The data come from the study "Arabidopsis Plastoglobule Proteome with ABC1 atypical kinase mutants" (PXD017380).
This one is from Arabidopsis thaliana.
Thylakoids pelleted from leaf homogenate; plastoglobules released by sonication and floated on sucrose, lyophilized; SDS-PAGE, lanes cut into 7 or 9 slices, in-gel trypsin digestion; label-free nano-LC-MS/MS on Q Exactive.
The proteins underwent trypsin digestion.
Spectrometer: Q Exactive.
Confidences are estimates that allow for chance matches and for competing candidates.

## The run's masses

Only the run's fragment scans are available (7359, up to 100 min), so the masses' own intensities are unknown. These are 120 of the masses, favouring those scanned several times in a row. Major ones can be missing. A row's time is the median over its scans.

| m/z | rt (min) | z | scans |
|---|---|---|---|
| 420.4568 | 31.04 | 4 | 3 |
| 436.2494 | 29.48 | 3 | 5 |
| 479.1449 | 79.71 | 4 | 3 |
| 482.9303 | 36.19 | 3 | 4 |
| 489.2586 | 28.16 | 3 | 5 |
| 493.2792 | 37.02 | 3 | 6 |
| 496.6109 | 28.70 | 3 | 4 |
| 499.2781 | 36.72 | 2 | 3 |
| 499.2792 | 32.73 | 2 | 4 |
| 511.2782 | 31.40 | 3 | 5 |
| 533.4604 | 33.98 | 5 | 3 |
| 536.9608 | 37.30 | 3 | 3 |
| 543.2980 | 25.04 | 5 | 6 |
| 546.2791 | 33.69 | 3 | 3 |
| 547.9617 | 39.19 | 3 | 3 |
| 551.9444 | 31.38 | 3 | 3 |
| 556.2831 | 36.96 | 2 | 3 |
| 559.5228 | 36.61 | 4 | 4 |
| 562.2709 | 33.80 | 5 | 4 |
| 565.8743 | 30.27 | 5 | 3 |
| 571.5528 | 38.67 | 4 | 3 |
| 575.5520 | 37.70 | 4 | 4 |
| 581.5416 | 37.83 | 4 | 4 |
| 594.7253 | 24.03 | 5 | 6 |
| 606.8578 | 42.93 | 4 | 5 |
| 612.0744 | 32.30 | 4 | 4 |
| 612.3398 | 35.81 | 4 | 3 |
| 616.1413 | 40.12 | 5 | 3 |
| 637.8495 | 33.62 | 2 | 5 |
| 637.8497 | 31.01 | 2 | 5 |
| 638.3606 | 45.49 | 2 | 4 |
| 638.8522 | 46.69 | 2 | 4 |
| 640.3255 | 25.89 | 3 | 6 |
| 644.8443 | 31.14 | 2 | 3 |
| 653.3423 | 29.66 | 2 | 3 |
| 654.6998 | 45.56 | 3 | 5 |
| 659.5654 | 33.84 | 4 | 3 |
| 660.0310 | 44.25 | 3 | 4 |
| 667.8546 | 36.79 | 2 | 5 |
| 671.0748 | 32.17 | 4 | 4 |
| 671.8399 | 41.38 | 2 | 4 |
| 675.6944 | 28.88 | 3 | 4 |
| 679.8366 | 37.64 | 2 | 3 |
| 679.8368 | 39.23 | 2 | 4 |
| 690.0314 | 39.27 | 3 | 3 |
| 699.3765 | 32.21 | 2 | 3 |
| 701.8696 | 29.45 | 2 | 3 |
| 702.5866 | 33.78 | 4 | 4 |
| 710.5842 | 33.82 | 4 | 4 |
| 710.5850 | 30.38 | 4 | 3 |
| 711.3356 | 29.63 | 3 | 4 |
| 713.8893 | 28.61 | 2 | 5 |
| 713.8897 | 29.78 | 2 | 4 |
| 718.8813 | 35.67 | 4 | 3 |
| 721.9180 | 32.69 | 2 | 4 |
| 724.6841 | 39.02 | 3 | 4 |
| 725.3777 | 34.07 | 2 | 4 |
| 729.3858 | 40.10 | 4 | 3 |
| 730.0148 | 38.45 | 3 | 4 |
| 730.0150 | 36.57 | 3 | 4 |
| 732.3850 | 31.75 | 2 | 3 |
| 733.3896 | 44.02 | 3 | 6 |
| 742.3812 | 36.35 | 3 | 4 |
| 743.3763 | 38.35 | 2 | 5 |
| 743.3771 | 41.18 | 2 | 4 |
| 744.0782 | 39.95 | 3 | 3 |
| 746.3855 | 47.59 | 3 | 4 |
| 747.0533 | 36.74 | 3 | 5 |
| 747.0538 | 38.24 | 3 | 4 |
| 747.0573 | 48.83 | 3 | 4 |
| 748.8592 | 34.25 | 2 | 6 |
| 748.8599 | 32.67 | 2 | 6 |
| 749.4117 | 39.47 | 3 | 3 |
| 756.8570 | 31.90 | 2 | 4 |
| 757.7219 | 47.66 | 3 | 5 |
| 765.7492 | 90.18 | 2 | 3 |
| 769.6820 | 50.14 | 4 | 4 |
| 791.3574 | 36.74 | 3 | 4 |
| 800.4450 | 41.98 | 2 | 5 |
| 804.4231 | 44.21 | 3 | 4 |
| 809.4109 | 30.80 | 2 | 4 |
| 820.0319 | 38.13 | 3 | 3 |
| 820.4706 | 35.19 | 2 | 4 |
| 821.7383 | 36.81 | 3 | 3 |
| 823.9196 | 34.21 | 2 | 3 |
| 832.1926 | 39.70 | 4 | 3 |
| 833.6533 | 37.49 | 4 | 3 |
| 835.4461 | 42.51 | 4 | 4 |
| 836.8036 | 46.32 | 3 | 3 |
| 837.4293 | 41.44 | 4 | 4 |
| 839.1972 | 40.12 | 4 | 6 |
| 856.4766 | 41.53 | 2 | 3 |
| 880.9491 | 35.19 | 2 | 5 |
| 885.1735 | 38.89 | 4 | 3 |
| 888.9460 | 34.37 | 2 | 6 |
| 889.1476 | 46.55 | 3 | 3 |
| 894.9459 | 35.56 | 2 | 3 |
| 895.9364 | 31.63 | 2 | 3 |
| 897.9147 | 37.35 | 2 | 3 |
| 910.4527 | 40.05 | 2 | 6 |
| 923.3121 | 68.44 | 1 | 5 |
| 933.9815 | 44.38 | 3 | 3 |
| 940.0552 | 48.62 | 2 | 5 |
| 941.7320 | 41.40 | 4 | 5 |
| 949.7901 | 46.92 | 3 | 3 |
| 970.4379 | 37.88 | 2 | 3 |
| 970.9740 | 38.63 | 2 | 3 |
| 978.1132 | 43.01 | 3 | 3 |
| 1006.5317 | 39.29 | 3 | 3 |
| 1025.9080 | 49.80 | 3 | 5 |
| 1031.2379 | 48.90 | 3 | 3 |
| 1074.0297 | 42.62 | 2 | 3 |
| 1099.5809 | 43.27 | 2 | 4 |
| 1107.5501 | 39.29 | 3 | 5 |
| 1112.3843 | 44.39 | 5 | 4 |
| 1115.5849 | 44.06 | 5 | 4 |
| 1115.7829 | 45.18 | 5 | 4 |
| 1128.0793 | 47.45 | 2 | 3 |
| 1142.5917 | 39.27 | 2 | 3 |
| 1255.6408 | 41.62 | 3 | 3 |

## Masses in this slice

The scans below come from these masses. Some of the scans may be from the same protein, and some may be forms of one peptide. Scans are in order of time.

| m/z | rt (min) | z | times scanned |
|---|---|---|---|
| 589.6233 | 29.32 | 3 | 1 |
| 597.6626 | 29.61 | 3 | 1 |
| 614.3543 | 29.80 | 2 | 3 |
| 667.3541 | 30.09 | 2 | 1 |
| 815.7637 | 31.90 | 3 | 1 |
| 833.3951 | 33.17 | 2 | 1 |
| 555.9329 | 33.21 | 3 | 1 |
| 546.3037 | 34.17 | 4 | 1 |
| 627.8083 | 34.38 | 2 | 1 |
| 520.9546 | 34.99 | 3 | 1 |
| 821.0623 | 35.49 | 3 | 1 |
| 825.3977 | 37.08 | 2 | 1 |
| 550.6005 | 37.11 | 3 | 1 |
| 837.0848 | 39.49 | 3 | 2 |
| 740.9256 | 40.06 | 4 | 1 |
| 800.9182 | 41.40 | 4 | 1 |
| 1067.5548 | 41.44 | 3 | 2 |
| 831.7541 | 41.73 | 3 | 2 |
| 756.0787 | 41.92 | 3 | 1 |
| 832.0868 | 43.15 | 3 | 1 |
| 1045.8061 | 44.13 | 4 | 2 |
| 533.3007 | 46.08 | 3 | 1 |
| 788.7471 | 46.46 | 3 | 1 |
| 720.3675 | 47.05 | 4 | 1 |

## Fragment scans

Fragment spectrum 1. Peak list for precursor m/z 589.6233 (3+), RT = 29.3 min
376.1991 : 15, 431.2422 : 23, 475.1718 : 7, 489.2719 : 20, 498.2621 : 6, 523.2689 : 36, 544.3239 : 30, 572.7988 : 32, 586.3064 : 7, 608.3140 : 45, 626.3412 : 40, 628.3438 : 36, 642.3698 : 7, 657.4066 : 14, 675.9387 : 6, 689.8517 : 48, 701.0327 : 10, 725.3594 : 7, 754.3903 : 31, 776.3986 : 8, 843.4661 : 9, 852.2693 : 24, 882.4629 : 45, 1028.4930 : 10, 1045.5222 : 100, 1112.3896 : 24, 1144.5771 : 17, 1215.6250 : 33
Sequence: SETAYAVYQQHLSNR 99%
From: Ferredoxin-dependent glutamate synthase 1, chloroplastic/mitochondrial (GLU1, Q9ZNZ7)
Interpreted peaks:
376.1991	y3
489.2719	y4
626.3412	y5
754.3903	y6
882.4629	y7
1045.5222	y8
523.2689	y8++
1144.5771	y9
572.7988	y9++
1215.6250	y10
608.3140	y10++
689.8517	y11++
725.3594	y12++
1028.4930	y8-NH3

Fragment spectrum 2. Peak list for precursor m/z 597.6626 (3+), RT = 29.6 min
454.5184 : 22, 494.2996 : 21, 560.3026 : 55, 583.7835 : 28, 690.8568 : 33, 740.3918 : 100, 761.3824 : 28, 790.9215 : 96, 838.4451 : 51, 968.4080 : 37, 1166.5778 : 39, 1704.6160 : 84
Sequence: IPTVTIEQAQK(+57.02)NYTK 30%
From: Ferredoxin-dependent glutamate synthase 1, chloroplastic/mitochondrial (GLU1, Q9ZNZ7), if the peptide is right
Interpreted peaks:
838.4451	y6
1166.5778	y9
583.7835	y9++
690.8568	y11++
740.3918	y12++
790.9215	y13++
494.2996	b5-H2O

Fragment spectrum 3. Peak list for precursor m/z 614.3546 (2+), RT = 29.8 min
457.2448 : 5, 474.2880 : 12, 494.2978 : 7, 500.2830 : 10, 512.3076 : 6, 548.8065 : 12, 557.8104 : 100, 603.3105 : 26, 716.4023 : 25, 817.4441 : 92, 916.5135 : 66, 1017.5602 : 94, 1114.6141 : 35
Sequence: IPTVTIEQAQK 99%
From: Ferredoxin-dependent glutamate synthase 1, chloroplastic/mitochondrial (GLU1, Q9ZNZ7)
Interpreted peaks:
603.3105	y5
716.4023	y6
817.4441	y7
916.5135	y8
1017.5602	y9
1114.6141	y10
557.8104	y10++
512.3076	b5
457.2448	y4-NH3
500.2830	y9-H2O++
548.8065	y10-H2O++
494.2978	b5-H2O

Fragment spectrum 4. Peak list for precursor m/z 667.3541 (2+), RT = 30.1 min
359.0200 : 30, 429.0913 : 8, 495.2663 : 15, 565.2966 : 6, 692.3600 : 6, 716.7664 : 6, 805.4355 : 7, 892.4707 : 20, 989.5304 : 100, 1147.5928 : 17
Sequence: SVGTPSLSSTEIR 90%
From: Ferredoxin-dependent glutamate synthase 1, chloroplastic/mitochondrial (GLU1, Q9ZNZ7)
Interpreted peaks:
692.3600	y6
805.4355	y7
892.4707	y8
989.5304	y9
495.2663	y9++
1147.5928	y11
565.2966	y11-H2O++

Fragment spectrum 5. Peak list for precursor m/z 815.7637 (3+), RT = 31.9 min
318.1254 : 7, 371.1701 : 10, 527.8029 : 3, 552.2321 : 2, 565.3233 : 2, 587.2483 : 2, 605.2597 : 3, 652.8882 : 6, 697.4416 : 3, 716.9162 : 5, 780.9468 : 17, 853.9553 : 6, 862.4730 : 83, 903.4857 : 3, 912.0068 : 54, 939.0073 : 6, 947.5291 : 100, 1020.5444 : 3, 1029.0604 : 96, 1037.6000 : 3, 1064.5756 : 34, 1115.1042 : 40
Compared with scan 1, this peptide measures about 678.42 Da heavier. Moved by the same mass, divided by the ion's charge: that scan's y8++ to 862.4730 (y14++ here), y9++ to 912.0068 (y15++ here), y10++ to 947.5291 (y16++ here), y11++ to 1029.0604 (y17++ here), y12++ to 1064.5756 (y18++ here).
Sequence: SETAYAVYQQHLSNRPVNVLR 99%
From: Ferredoxin-dependent glutamate synthase 1, chloroplastic/mitochondrial (GLU1, Q9ZNZ7)
Interpreted peaks:
697.4416	y6
527.8029	y9++
652.8882	y11++
716.9162	y12++
780.9468	y13++
862.4730	y14++
912.0068	y15++
947.5291	y16++
1029.0604	y17++
1064.5756	y18++
1115.1042	y19++
318.1254	b3
552.2321	b5
1037.6000	y9-NH3
853.9553	y14-NH3++
903.4857	y15-NH3++
939.0073	y16-NH3++
1020.5444	y17-NH3++
605.2597	b6-H2O

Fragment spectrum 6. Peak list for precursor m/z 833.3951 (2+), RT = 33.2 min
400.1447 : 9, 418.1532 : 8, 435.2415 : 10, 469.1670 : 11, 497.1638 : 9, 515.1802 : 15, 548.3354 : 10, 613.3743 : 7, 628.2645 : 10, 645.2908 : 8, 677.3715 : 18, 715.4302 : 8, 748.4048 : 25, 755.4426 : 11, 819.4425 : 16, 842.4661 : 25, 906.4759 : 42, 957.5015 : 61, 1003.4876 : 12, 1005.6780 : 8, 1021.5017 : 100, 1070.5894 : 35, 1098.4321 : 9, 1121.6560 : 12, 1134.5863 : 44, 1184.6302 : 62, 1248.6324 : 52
Sequence: GSDSANLDSAAEIM(+15.99)IR 99%
From: Ferredoxin-dependent glutamate synthase 1, chloroplastic/mitochondrial (GLU1, Q9ZNZ7)
Interpreted peaks:
435.2415	y3
677.3715	y5
748.4048	y6
819.4425	y7
906.4759	y8
1021.5017	y9
1134.5863	y10
1248.6324	y11
645.2908	b7
755.4426	y7-CH4SO
957.5015	y9-CH4SO
1003.4876	y9-H2O
1070.5894	y10-CH4SO
1184.6302	y11-CH4SO
400.1447	b5-H2O
515.1802	b6-NH3
628.2645	b7-NH3

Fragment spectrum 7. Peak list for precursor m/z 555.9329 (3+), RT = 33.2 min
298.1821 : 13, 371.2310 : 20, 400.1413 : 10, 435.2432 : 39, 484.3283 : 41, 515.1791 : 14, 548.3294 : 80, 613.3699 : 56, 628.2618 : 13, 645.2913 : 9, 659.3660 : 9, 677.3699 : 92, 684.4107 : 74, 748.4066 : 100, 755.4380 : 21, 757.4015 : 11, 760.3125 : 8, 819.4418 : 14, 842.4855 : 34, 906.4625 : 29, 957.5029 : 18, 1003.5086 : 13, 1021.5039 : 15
The same neutral mass as scan 6, in a different charge state and at about the same time. Shared peaks include that scan's b7, y3, y5, y6, y7, y8 and y9.
Sequence: GSDSANLDSAAEIM(+15.99)IR 90%
From: Ferredoxin-dependent glutamate synthase 1, chloroplastic/mitochondrial (GLU1, Q9ZNZ7)
Interpreted peaks:
435.2432	y3
548.3294	y4
677.3699	y5
748.4066	y6
819.4418	y7
906.4625	y8
1021.5039	y9
645.2913	b7
760.3125	b8
484.3283	y4-CH4SO
613.3699	y5-CH4SO
659.3660	y5-H2O
684.4107	y6-CH4SO
957.5029	y9-CH4SO
1003.5086	y9-H2O
400.1413	b5-H2O
515.1791	b6-NH3
628.2618	b7-NH3

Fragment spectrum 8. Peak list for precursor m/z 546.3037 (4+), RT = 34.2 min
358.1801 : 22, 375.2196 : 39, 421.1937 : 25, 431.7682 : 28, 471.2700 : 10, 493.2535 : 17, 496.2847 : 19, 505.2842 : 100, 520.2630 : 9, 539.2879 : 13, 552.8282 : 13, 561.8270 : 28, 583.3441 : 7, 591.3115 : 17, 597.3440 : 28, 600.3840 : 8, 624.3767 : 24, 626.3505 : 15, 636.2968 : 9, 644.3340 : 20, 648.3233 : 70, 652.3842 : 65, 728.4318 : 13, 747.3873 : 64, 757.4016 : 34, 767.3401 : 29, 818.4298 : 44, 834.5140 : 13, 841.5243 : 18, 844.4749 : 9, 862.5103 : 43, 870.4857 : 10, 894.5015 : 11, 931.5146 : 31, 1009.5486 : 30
Sequence: LEPTRPSIPIM(+15.99)LAVGAVHQH 99%
From: Ferredoxin-dependent glutamate synthase 1, chloroplastic/mitochondrial (GLU1, Q9ZNZ7)
Interpreted peaks:
421.1937	y3
520.2630	y4
591.3115	y5
648.3233	y6
747.3873	y7
818.4298	y8
931.5146	y9
597.3440	b5
894.5015	b8
496.2847	b9++
552.8282	b10++
626.3505	b11++
358.1801	int PIM(+15.99)
652.3842	int PTRPSI

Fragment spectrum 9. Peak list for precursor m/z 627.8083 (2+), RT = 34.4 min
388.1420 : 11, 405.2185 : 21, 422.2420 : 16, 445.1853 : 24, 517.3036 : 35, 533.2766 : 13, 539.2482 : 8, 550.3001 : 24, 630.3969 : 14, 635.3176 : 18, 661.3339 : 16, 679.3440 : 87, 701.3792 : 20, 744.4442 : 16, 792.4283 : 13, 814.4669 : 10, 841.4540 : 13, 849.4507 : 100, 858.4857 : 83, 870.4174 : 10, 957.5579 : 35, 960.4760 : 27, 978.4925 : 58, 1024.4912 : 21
Sequence: EFEGIEQQFK 99%
From: Probable starch synthase 4, chloroplastic/amyloplastic (SS4, Q0WVX5)
Interpreted peaks:
422.2420	y3
550.3001	y4
679.3440	y5
792.4283	y6
849.4507	y7
978.4925	y8
405.2185	y3-NH3
533.2766	y4-NH3
661.3339	y5-H2O
960.4760	y8-H2O

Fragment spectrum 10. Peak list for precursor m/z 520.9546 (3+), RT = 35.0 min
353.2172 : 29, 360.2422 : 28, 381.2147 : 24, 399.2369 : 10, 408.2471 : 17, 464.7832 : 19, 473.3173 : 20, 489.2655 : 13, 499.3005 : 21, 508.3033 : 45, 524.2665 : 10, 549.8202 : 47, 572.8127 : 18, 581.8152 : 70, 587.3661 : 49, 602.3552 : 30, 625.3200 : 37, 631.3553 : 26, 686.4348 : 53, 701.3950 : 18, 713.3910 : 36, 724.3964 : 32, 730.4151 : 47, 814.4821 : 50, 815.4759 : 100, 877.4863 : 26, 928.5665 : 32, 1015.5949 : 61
Sequence: EGLVM(+15.99)SLEVNIGKR 99%
From: Ferredoxin-dependent glutamate synthase 1, chloroplastic/mitochondrial (GLU1, Q9ZNZ7) (or a close relative)
Interpreted peaks:
360.2422	y3
473.3173	y4
587.3661	y5
686.4348	y6
815.4759	y7
408.2471	y7++
928.5665	y8
464.7832	y8++
1015.5949	y9
508.3033	y9++
581.8152	y10++
631.3553	y11++
399.2369	y7-H2O++
499.3005	y9-H2O++
549.8202	y10-CH4SO++
572.8127	y10-H2O++
381.2147	b4-H2O

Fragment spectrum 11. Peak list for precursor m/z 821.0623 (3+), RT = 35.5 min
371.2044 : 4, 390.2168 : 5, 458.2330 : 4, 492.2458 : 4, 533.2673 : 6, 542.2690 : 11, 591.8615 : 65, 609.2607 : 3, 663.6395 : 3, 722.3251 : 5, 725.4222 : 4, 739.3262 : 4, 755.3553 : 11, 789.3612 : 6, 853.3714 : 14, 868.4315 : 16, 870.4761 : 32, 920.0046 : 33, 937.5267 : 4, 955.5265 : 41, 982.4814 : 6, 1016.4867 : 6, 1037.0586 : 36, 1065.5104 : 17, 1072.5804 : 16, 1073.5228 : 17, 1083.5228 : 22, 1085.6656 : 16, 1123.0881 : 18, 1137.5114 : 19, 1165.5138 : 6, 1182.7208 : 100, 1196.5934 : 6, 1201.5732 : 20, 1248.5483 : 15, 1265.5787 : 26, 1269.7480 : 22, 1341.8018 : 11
Sequence: FLGHNGEINTIQGNLNW(+31.99)MQSR 25% / FLGHNGEINTIQGNLNWM(+31.99)QSR 15%
From: Ferredoxin-dependent glutamate synthase 1, chloroplastic/mitochondrial (GLU1, Q9ZNZ7), if the peptide is right
Interpreted peaks (best match):
390.2168	y3
739.3262	y5
853.3714	y6
1137.5114	y9
1265.5787	y10
755.3553	b7
868.4315	b8
982.4814	b9
1083.5228	b10
542.2690	b10++
1196.5934	b11
1248.5483	y10-NH3
1065.5104	b10-H2O
533.2673	b10-H2O++

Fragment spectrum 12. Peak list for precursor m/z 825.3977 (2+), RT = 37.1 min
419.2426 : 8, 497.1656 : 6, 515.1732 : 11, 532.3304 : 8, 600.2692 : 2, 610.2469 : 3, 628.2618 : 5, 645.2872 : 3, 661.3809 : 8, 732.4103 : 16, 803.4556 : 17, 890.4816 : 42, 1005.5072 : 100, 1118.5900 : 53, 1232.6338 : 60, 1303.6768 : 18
Compared with scan 6, the neutral mass is about 15.99 Da lighter. The peaks in common include scan 6's b7. Shifted by that mass: scan 6's y3 to 419.2426, y5 to 661.3809, y6 to 732.4103, y7 to 803.4556, y8 to 890.4816.
Sequence: GSDSANLDSAAEIMIR 99%
From: Ferredoxin-dependent glutamate synthase 1, chloroplastic/mitochondrial (GLU1, Q9ZNZ7)
Interpreted peaks:
419.2426	y3
532.3304	y4
661.3809	y5
732.4103	y6
803.4556	y7
890.4816	y8
1005.5072	y9
1118.5900	y10
1232.6338	y11
1303.6768	y12
645.2872	b7
515.1732	b6-NH3
628.2618	b7-NH3

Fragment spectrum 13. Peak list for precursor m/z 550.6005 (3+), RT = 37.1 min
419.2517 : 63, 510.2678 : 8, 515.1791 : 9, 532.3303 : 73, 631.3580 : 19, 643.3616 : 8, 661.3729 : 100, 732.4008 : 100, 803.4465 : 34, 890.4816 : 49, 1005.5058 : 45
The same neutral mass as scan 12, in a different charge state and at about the same time. Recurring here: that scan's y4, y5, y7, y8 and y9.
Sequence: GSDSANLDSAAEIMIR 90%
From: Ferredoxin-dependent glutamate synthase 1, chloroplastic/mitochondrial (GLU1, Q9ZNZ7)
Interpreted peaks:
532.3303	y4
661.3729	y5
803.4465	y7
890.4816	y8
1005.5058	y9
643.3616	y5-H2O
515.1791	b6-NH3

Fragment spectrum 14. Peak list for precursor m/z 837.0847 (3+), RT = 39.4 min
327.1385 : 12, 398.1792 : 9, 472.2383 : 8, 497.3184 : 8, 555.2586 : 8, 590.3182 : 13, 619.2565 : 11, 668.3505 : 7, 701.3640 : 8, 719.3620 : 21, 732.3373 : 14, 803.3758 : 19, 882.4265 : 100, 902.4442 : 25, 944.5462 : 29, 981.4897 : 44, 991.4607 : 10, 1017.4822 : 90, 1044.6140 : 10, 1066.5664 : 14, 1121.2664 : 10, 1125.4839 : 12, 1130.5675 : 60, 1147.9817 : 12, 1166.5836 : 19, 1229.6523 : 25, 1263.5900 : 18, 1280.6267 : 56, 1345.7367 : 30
Sequence: LGPGM(+15.99)M(+15.99)IAVDLVNGQVYENTEVK 98%
From: Ferredoxin-dependent glutamate synthase 1, chloroplastic/mitochondrial (GLU1, Q9ZNZ7)
Interpreted peaks:
590.3182	y5
719.3620	y6
882.4265	y7
981.4897	y8
1166.5836	y10
1280.6267	y11
619.2565	b6
732.3373	b7
803.3758	b8
902.4442	b9
1017.4822	b10
1130.5675	b11
1229.6523	b12
701.3640	y6-H2O
1263.5900	y11-NH3
668.3505	b7-CH4SO
1066.5664	b11-CH4SO

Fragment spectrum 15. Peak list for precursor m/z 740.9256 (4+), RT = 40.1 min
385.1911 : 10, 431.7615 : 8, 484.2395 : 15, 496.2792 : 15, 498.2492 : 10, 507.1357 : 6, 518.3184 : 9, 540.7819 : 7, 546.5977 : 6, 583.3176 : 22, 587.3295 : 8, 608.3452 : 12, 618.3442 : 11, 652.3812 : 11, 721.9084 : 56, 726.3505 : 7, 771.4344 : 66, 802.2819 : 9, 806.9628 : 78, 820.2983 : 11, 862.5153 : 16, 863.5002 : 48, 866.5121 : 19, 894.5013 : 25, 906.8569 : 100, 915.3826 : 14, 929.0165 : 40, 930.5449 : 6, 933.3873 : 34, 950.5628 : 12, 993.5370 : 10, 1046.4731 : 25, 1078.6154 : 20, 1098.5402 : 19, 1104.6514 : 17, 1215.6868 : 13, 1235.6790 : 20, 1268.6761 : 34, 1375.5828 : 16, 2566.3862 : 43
Sequence: LEPTRPSIPIMLAVGAVHQHLIQNGLR 90%
From: Ferredoxin-dependent glutamate synthase 1, chloroplastic/mitochondrial (GLU1, Q9ZNZ7)
Interpreted peaks:
587.3295	y5
950.5628	y8
1078.6154	y9
1215.6868	y10
608.3452	y10++
721.9084	y13++
771.4344	y14++
806.9628	y15++
863.5002	y16++
929.0165	y17++
906.8569	y25+++
894.5013	b8
496.2792	b9++
1104.6514	b10
1235.6790	b11
618.3442	b11++
866.5121	a8
652.3812	int PTRPSI

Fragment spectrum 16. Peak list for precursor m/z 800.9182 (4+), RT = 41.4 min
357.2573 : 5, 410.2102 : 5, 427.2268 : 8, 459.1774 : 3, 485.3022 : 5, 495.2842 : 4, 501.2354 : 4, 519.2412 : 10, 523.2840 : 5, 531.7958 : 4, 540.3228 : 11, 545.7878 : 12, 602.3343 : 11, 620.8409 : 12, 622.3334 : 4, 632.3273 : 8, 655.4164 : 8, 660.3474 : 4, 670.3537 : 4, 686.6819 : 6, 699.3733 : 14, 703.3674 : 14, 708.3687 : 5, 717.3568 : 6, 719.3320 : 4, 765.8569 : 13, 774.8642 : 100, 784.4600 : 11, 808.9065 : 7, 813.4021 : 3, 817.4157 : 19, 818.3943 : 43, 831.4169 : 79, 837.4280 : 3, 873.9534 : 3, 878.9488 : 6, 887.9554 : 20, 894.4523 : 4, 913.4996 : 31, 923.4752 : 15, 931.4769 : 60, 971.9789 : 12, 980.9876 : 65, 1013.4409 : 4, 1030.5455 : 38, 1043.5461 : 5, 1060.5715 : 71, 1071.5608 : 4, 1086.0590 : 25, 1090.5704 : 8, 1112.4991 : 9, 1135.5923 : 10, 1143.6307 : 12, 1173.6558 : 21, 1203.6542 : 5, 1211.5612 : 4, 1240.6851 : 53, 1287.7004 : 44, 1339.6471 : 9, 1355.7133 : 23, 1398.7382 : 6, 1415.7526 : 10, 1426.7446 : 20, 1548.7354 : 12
Sequence: KQEVHTNGPVLDDDILADPLVIDAIENEK 50% / KQEVHTNGPVLDDDIIADPLVIDAIENEK 50%
From: Ferredoxin-dependent glutamate synthase 1, chloroplastic/mitochondrial (GLU1, Q9ZNZ7)
Interpreted peaks (best match):
519.2412	y4
632.3273	y5
703.3674	y6
818.3943	y7
931.4769	y8
1030.5455	y9
1143.6307	y10
1240.6851	y11
620.8409	y11++
1355.7133	y12
1426.7446	y13
622.3334	b5
837.4280	b7
894.4523	b8
1090.5704	b10
545.7878	b10++
1203.6542	b11
602.3343	b11++
717.3568	b13++
1548.7354	b14
774.8642	b14++
831.4169	b15++
887.9554	b16++
923.4752	b17++
980.9876	b18++
686.6819	b19+++
1086.0590	b20++
1135.5923	b21++
501.2354	y4-H2O
410.2102	b7-H2O++
878.9488	b16-H2O++
971.9789	b18-H2O++
459.1774	int LDDD
Probably mixed in: AIQNLFEEGIQLPK (2+), giving y6 655.4164, y7 784.4600, y8 913.4996, y9 1060.5715, y10 1173.6558, y11 1287.7004, y12 1415.7526

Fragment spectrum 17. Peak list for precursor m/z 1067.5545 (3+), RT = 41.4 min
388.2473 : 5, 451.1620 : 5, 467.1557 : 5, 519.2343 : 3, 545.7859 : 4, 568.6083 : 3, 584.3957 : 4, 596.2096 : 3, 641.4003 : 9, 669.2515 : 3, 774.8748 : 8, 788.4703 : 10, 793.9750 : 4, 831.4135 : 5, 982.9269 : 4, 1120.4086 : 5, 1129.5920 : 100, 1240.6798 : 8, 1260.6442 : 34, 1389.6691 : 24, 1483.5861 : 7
Sequence: KQEVHTNGPVLDDDILADPLVIDAIENEK 30% / KQEVHTNGPVLDDDIIADPLVIDAIENEK 30%
From: Ferredoxin-dependent glutamate synthase 1, chloroplastic/mitochondrial (GLU1, Q9ZNZ7), if the peptide is right
Interpreted peaks (best match):
519.2343	y4
1240.6798	y11
545.7859	b10++
774.8748	b14++
831.4135	b15++

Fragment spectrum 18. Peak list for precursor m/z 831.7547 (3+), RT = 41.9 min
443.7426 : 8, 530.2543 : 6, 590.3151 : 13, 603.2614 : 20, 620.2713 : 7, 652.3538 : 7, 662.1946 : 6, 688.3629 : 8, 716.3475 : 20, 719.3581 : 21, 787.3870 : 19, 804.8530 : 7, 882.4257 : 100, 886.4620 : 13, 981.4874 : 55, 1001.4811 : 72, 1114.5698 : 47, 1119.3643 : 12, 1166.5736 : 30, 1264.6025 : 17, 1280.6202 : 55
Compared with scan 14, this peptide measures about 15.99 Da lighter. Recurring here: scan 14's y5, y6, y7, y8, y10 and y11. Moved by the same mass: scan 14's b6 to 603.2614, b7 to 716.3475, b8 to 787.3870, b9 to 886.4620, b10 to 1001.4811.
Sequence: LGPGMM(+15.99)IAVDLVNGQVYENTEVK 55% / LGPGM(+15.99)MIAVDLVNGQVYENTEVK 45%
From: Ferredoxin-dependent glutamate synthase 1, chloroplastic/mitochondrial (GLU1, Q9ZNZ7)
Interpreted peaks (best match):
590.3151	y5
719.3581	y6
882.4257	y7
981.4874	y8
1166.5736	y10
1280.6202	y11
603.2614	b6
716.3475	b7
787.3870	b8
886.4620	b9
1001.4811	b10
1114.5698	b11
652.3538	b7-CH4SO

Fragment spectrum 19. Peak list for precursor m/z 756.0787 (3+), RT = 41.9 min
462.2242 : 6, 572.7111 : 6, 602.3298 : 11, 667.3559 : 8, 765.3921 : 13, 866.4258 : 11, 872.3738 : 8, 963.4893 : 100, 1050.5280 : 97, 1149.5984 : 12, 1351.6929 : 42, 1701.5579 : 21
Sequence: GAIIFSNIVTTVSPTYAQEVR 90%
From: Probable starch synthase 4, chloroplastic/amyloplastic (SS4, Q0WVX5)
Interpreted peaks:
602.3298	y5
765.3921	y6
963.4893	y8
1050.5280	y9
1149.5984	y10
1351.6929	y12

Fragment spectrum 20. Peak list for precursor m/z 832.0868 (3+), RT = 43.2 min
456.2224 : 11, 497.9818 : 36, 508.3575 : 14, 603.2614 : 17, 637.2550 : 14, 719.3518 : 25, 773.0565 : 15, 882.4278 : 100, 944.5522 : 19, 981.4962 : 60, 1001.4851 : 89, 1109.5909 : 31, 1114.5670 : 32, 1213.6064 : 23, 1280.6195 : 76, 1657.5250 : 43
Sequence: LGPGMM(+15.99)IAVDLVNGQVYENTEVK selected as M+1 50% / LGP(+15.99)GMMIAVDLVNGQVYENTEVK selected as M+1 25% / LGPGM(+15.99)MIAVDLVNGQVYENTEVK selected as M+1 15%
From: Ferredoxin-dependent glutamate synthase 1, chloroplastic/mitochondrial (GLU1, Q9ZNZ7)
Interpreted peaks (best match):
719.3518	y6
882.4278	y7
981.4962	y8
1280.6195	y11
456.2224	b5
603.2614	b6
1001.4851	b10
1114.5670	b11

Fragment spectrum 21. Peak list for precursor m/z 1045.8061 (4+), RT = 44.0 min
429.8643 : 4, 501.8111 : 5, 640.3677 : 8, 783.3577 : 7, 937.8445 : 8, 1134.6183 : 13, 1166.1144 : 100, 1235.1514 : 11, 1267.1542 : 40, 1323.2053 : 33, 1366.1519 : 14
Sequence: GNILELGPENASQVILSNPVLNEGALEELM(+15.99)KDQYLKPK 60%
From: Ferredoxin-dependent glutamate synthase 1, chloroplastic/mitochondrial (GLU1, Q9ZNZ7), if the peptide is right
Interpreted peaks:
1166.1144	y20++
1323.2053	y23++
640.3677	b6

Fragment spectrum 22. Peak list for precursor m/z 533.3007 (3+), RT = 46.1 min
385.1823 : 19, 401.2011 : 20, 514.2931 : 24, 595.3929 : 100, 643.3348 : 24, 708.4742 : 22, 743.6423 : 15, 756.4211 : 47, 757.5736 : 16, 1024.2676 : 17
Sequence: AETVLEIGVGTGPNLK 60% / ITGEILEIVAGANAQV 15%
From: Uncharacterized protein F10D13_17 (F10D13_17, Q9C786), if the peptide is right
Interpreted peaks (best match):
401.2011	b4
514.2931	b5
643.3348	b6
756.4211	b7

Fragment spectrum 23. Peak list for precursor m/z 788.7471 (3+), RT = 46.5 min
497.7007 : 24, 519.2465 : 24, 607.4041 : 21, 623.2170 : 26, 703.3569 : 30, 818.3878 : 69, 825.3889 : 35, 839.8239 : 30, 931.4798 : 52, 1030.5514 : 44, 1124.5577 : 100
Sequence: GPVLDDDILADPLVIDAIENEK 45% / GPVLDDDIIADPLVIDAIENEK 45%
From: Ferredoxin-dependent glutamate synthase 1, chloroplastic/mitochondrial (GLU1, Q9ZNZ7)
Interpreted peaks (best match):
519.2465	y4
703.3569	y6
818.3878	y7
931.4798	y8
1030.5514	y9
825.3889	b8
1124.5577	b11

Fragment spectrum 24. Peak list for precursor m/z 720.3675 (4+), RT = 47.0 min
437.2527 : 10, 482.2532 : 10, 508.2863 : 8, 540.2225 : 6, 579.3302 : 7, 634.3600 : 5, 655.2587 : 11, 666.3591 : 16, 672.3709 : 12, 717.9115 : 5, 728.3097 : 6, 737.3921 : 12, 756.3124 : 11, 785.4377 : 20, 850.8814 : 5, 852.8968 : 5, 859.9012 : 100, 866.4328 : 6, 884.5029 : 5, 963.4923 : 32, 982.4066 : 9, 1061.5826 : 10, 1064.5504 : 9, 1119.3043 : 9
Sequence: YLPLFWQLVPPSEEDTPEASAAYVR 90%
From: Ferredoxin-dependent glutamate synthase 1, chloroplastic/mitochondrial (GLU1, Q9ZNZ7)
Interpreted peaks:
437.2527	y3
508.2863	y4
579.3302	y5
666.3591	y6
737.3921	y7
866.4328	y8
963.4923	y9
482.2532	y9++
1064.5504	y10
859.9012	y16++
634.3600	b5
1061.5826	b8
850.8814	y16-H2O++
655.2587	int PPSEED
785.4377	int PLFWQL

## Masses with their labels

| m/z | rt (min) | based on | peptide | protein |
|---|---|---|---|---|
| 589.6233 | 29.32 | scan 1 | SETAYAVYQQHLSNR | GLU1 |
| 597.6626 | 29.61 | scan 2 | IPTVTIEQAQK(+57.02)NYTK (only a guess) | GLU1, if the peptide is right |
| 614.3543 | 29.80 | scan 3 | IPTVTIEQAQK | GLU1 |
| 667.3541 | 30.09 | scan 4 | SVGTPSLSSTEIR | GLU1 |
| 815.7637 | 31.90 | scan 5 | SETAYAVYQQHLSNRPVNVLR | GLU1 |
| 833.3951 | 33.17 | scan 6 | GSDSANLDSAAEIM(+15.99)IR | GLU1 |
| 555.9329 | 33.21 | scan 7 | GSDSANLDSAAEIM(+15.99)IR | GLU1 |
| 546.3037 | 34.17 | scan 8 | LEPTRPSIPIM(+15.99)LAVGAVHQH | GLU1 |
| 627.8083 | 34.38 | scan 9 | EFEGIEQQFK | SS4 |
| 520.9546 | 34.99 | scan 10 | EGLVM(+15.99)SLEVNIGKR | GLU1 (or a close relative) |
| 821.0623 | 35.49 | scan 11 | FLGHNGEINTIQGNLNW(+31.99)MQSR (only a guess) | GLU1, if the peptide is right |
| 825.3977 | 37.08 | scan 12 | GSDSANLDSAAEIMIR | GLU1 |
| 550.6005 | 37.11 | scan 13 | GSDSANLDSAAEIMIR | GLU1 |
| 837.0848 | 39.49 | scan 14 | LGPGM(+15.99)M(+15.99)IAVDLVNGQVYENTEVK | GLU1 |
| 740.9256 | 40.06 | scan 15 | LEPTRPSIPIMLAVGAVHQHLIQNGLR | GLU1 |
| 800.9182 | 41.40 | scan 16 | KQEVHTNGPVLDDDILADPLVIDAIENEK (I or L uncertain) | GLU1 |
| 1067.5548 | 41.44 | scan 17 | KQEVHTNGPVLDDDILADPLVIDAIENEK (only a guess) | GLU1, if the peptide is right |
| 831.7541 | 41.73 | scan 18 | LGPGMM(+15.99)IAVDLVNGQVYENTEVK (site uncertain) | GLU1 |
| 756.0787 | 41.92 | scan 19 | GAIIFSNIVTTVSPTYAQEVR | SS4 |
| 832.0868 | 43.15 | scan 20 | LGPGMM(+15.99)IAVDLVNGQVYENTEVK selected as M+1 (site uncertain) | GLU1 |
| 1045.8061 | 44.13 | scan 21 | GNILELGPENASQVILSNPVLNEGALEELM(+15.99)KDQYLKPK (uncertain) | GLU1, if the peptide is right |
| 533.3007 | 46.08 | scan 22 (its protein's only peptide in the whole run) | AETVLEIGVGTGPNLK (uncertain) | Uncharacterized protein F10D13_17 (Q9C786), if the peptide is right (rests on one peptide) |
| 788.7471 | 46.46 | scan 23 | GPVLDDDILADPLVIDAIENEK (I or L uncertain) | GLU1 |
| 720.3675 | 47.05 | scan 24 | YLPLFWQLVPPSEEDTPEASAAYVR | GLU1 |

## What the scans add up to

- Scans 1, 3, 4, 5, 6, 7, 8, 10, 12, 13, 14, 15, 16, 18, 20, 23 and 24: 12 peptides of Ferredoxin-dependent glutamate synthase 1, chloroplastic/mitochondrial (GLU1, Q9ZNZ7). These scans cover residues 377-392, 494-516, 621-634, 719-745, 801-811, 924-944, 1324-1365 and 1587-1611 of its 1622 residues. 1 of the peptides could also come from a close relative. Scans 2, 11, 17 and 21 may belong here too.
- Scans 9 and 19: 2 peptides of Probable starch synthase 4, chloroplastic/amyloplastic (SS4, Q0WVX5). These scans cover residues 750-770 and 887-896 of its 1040 residues.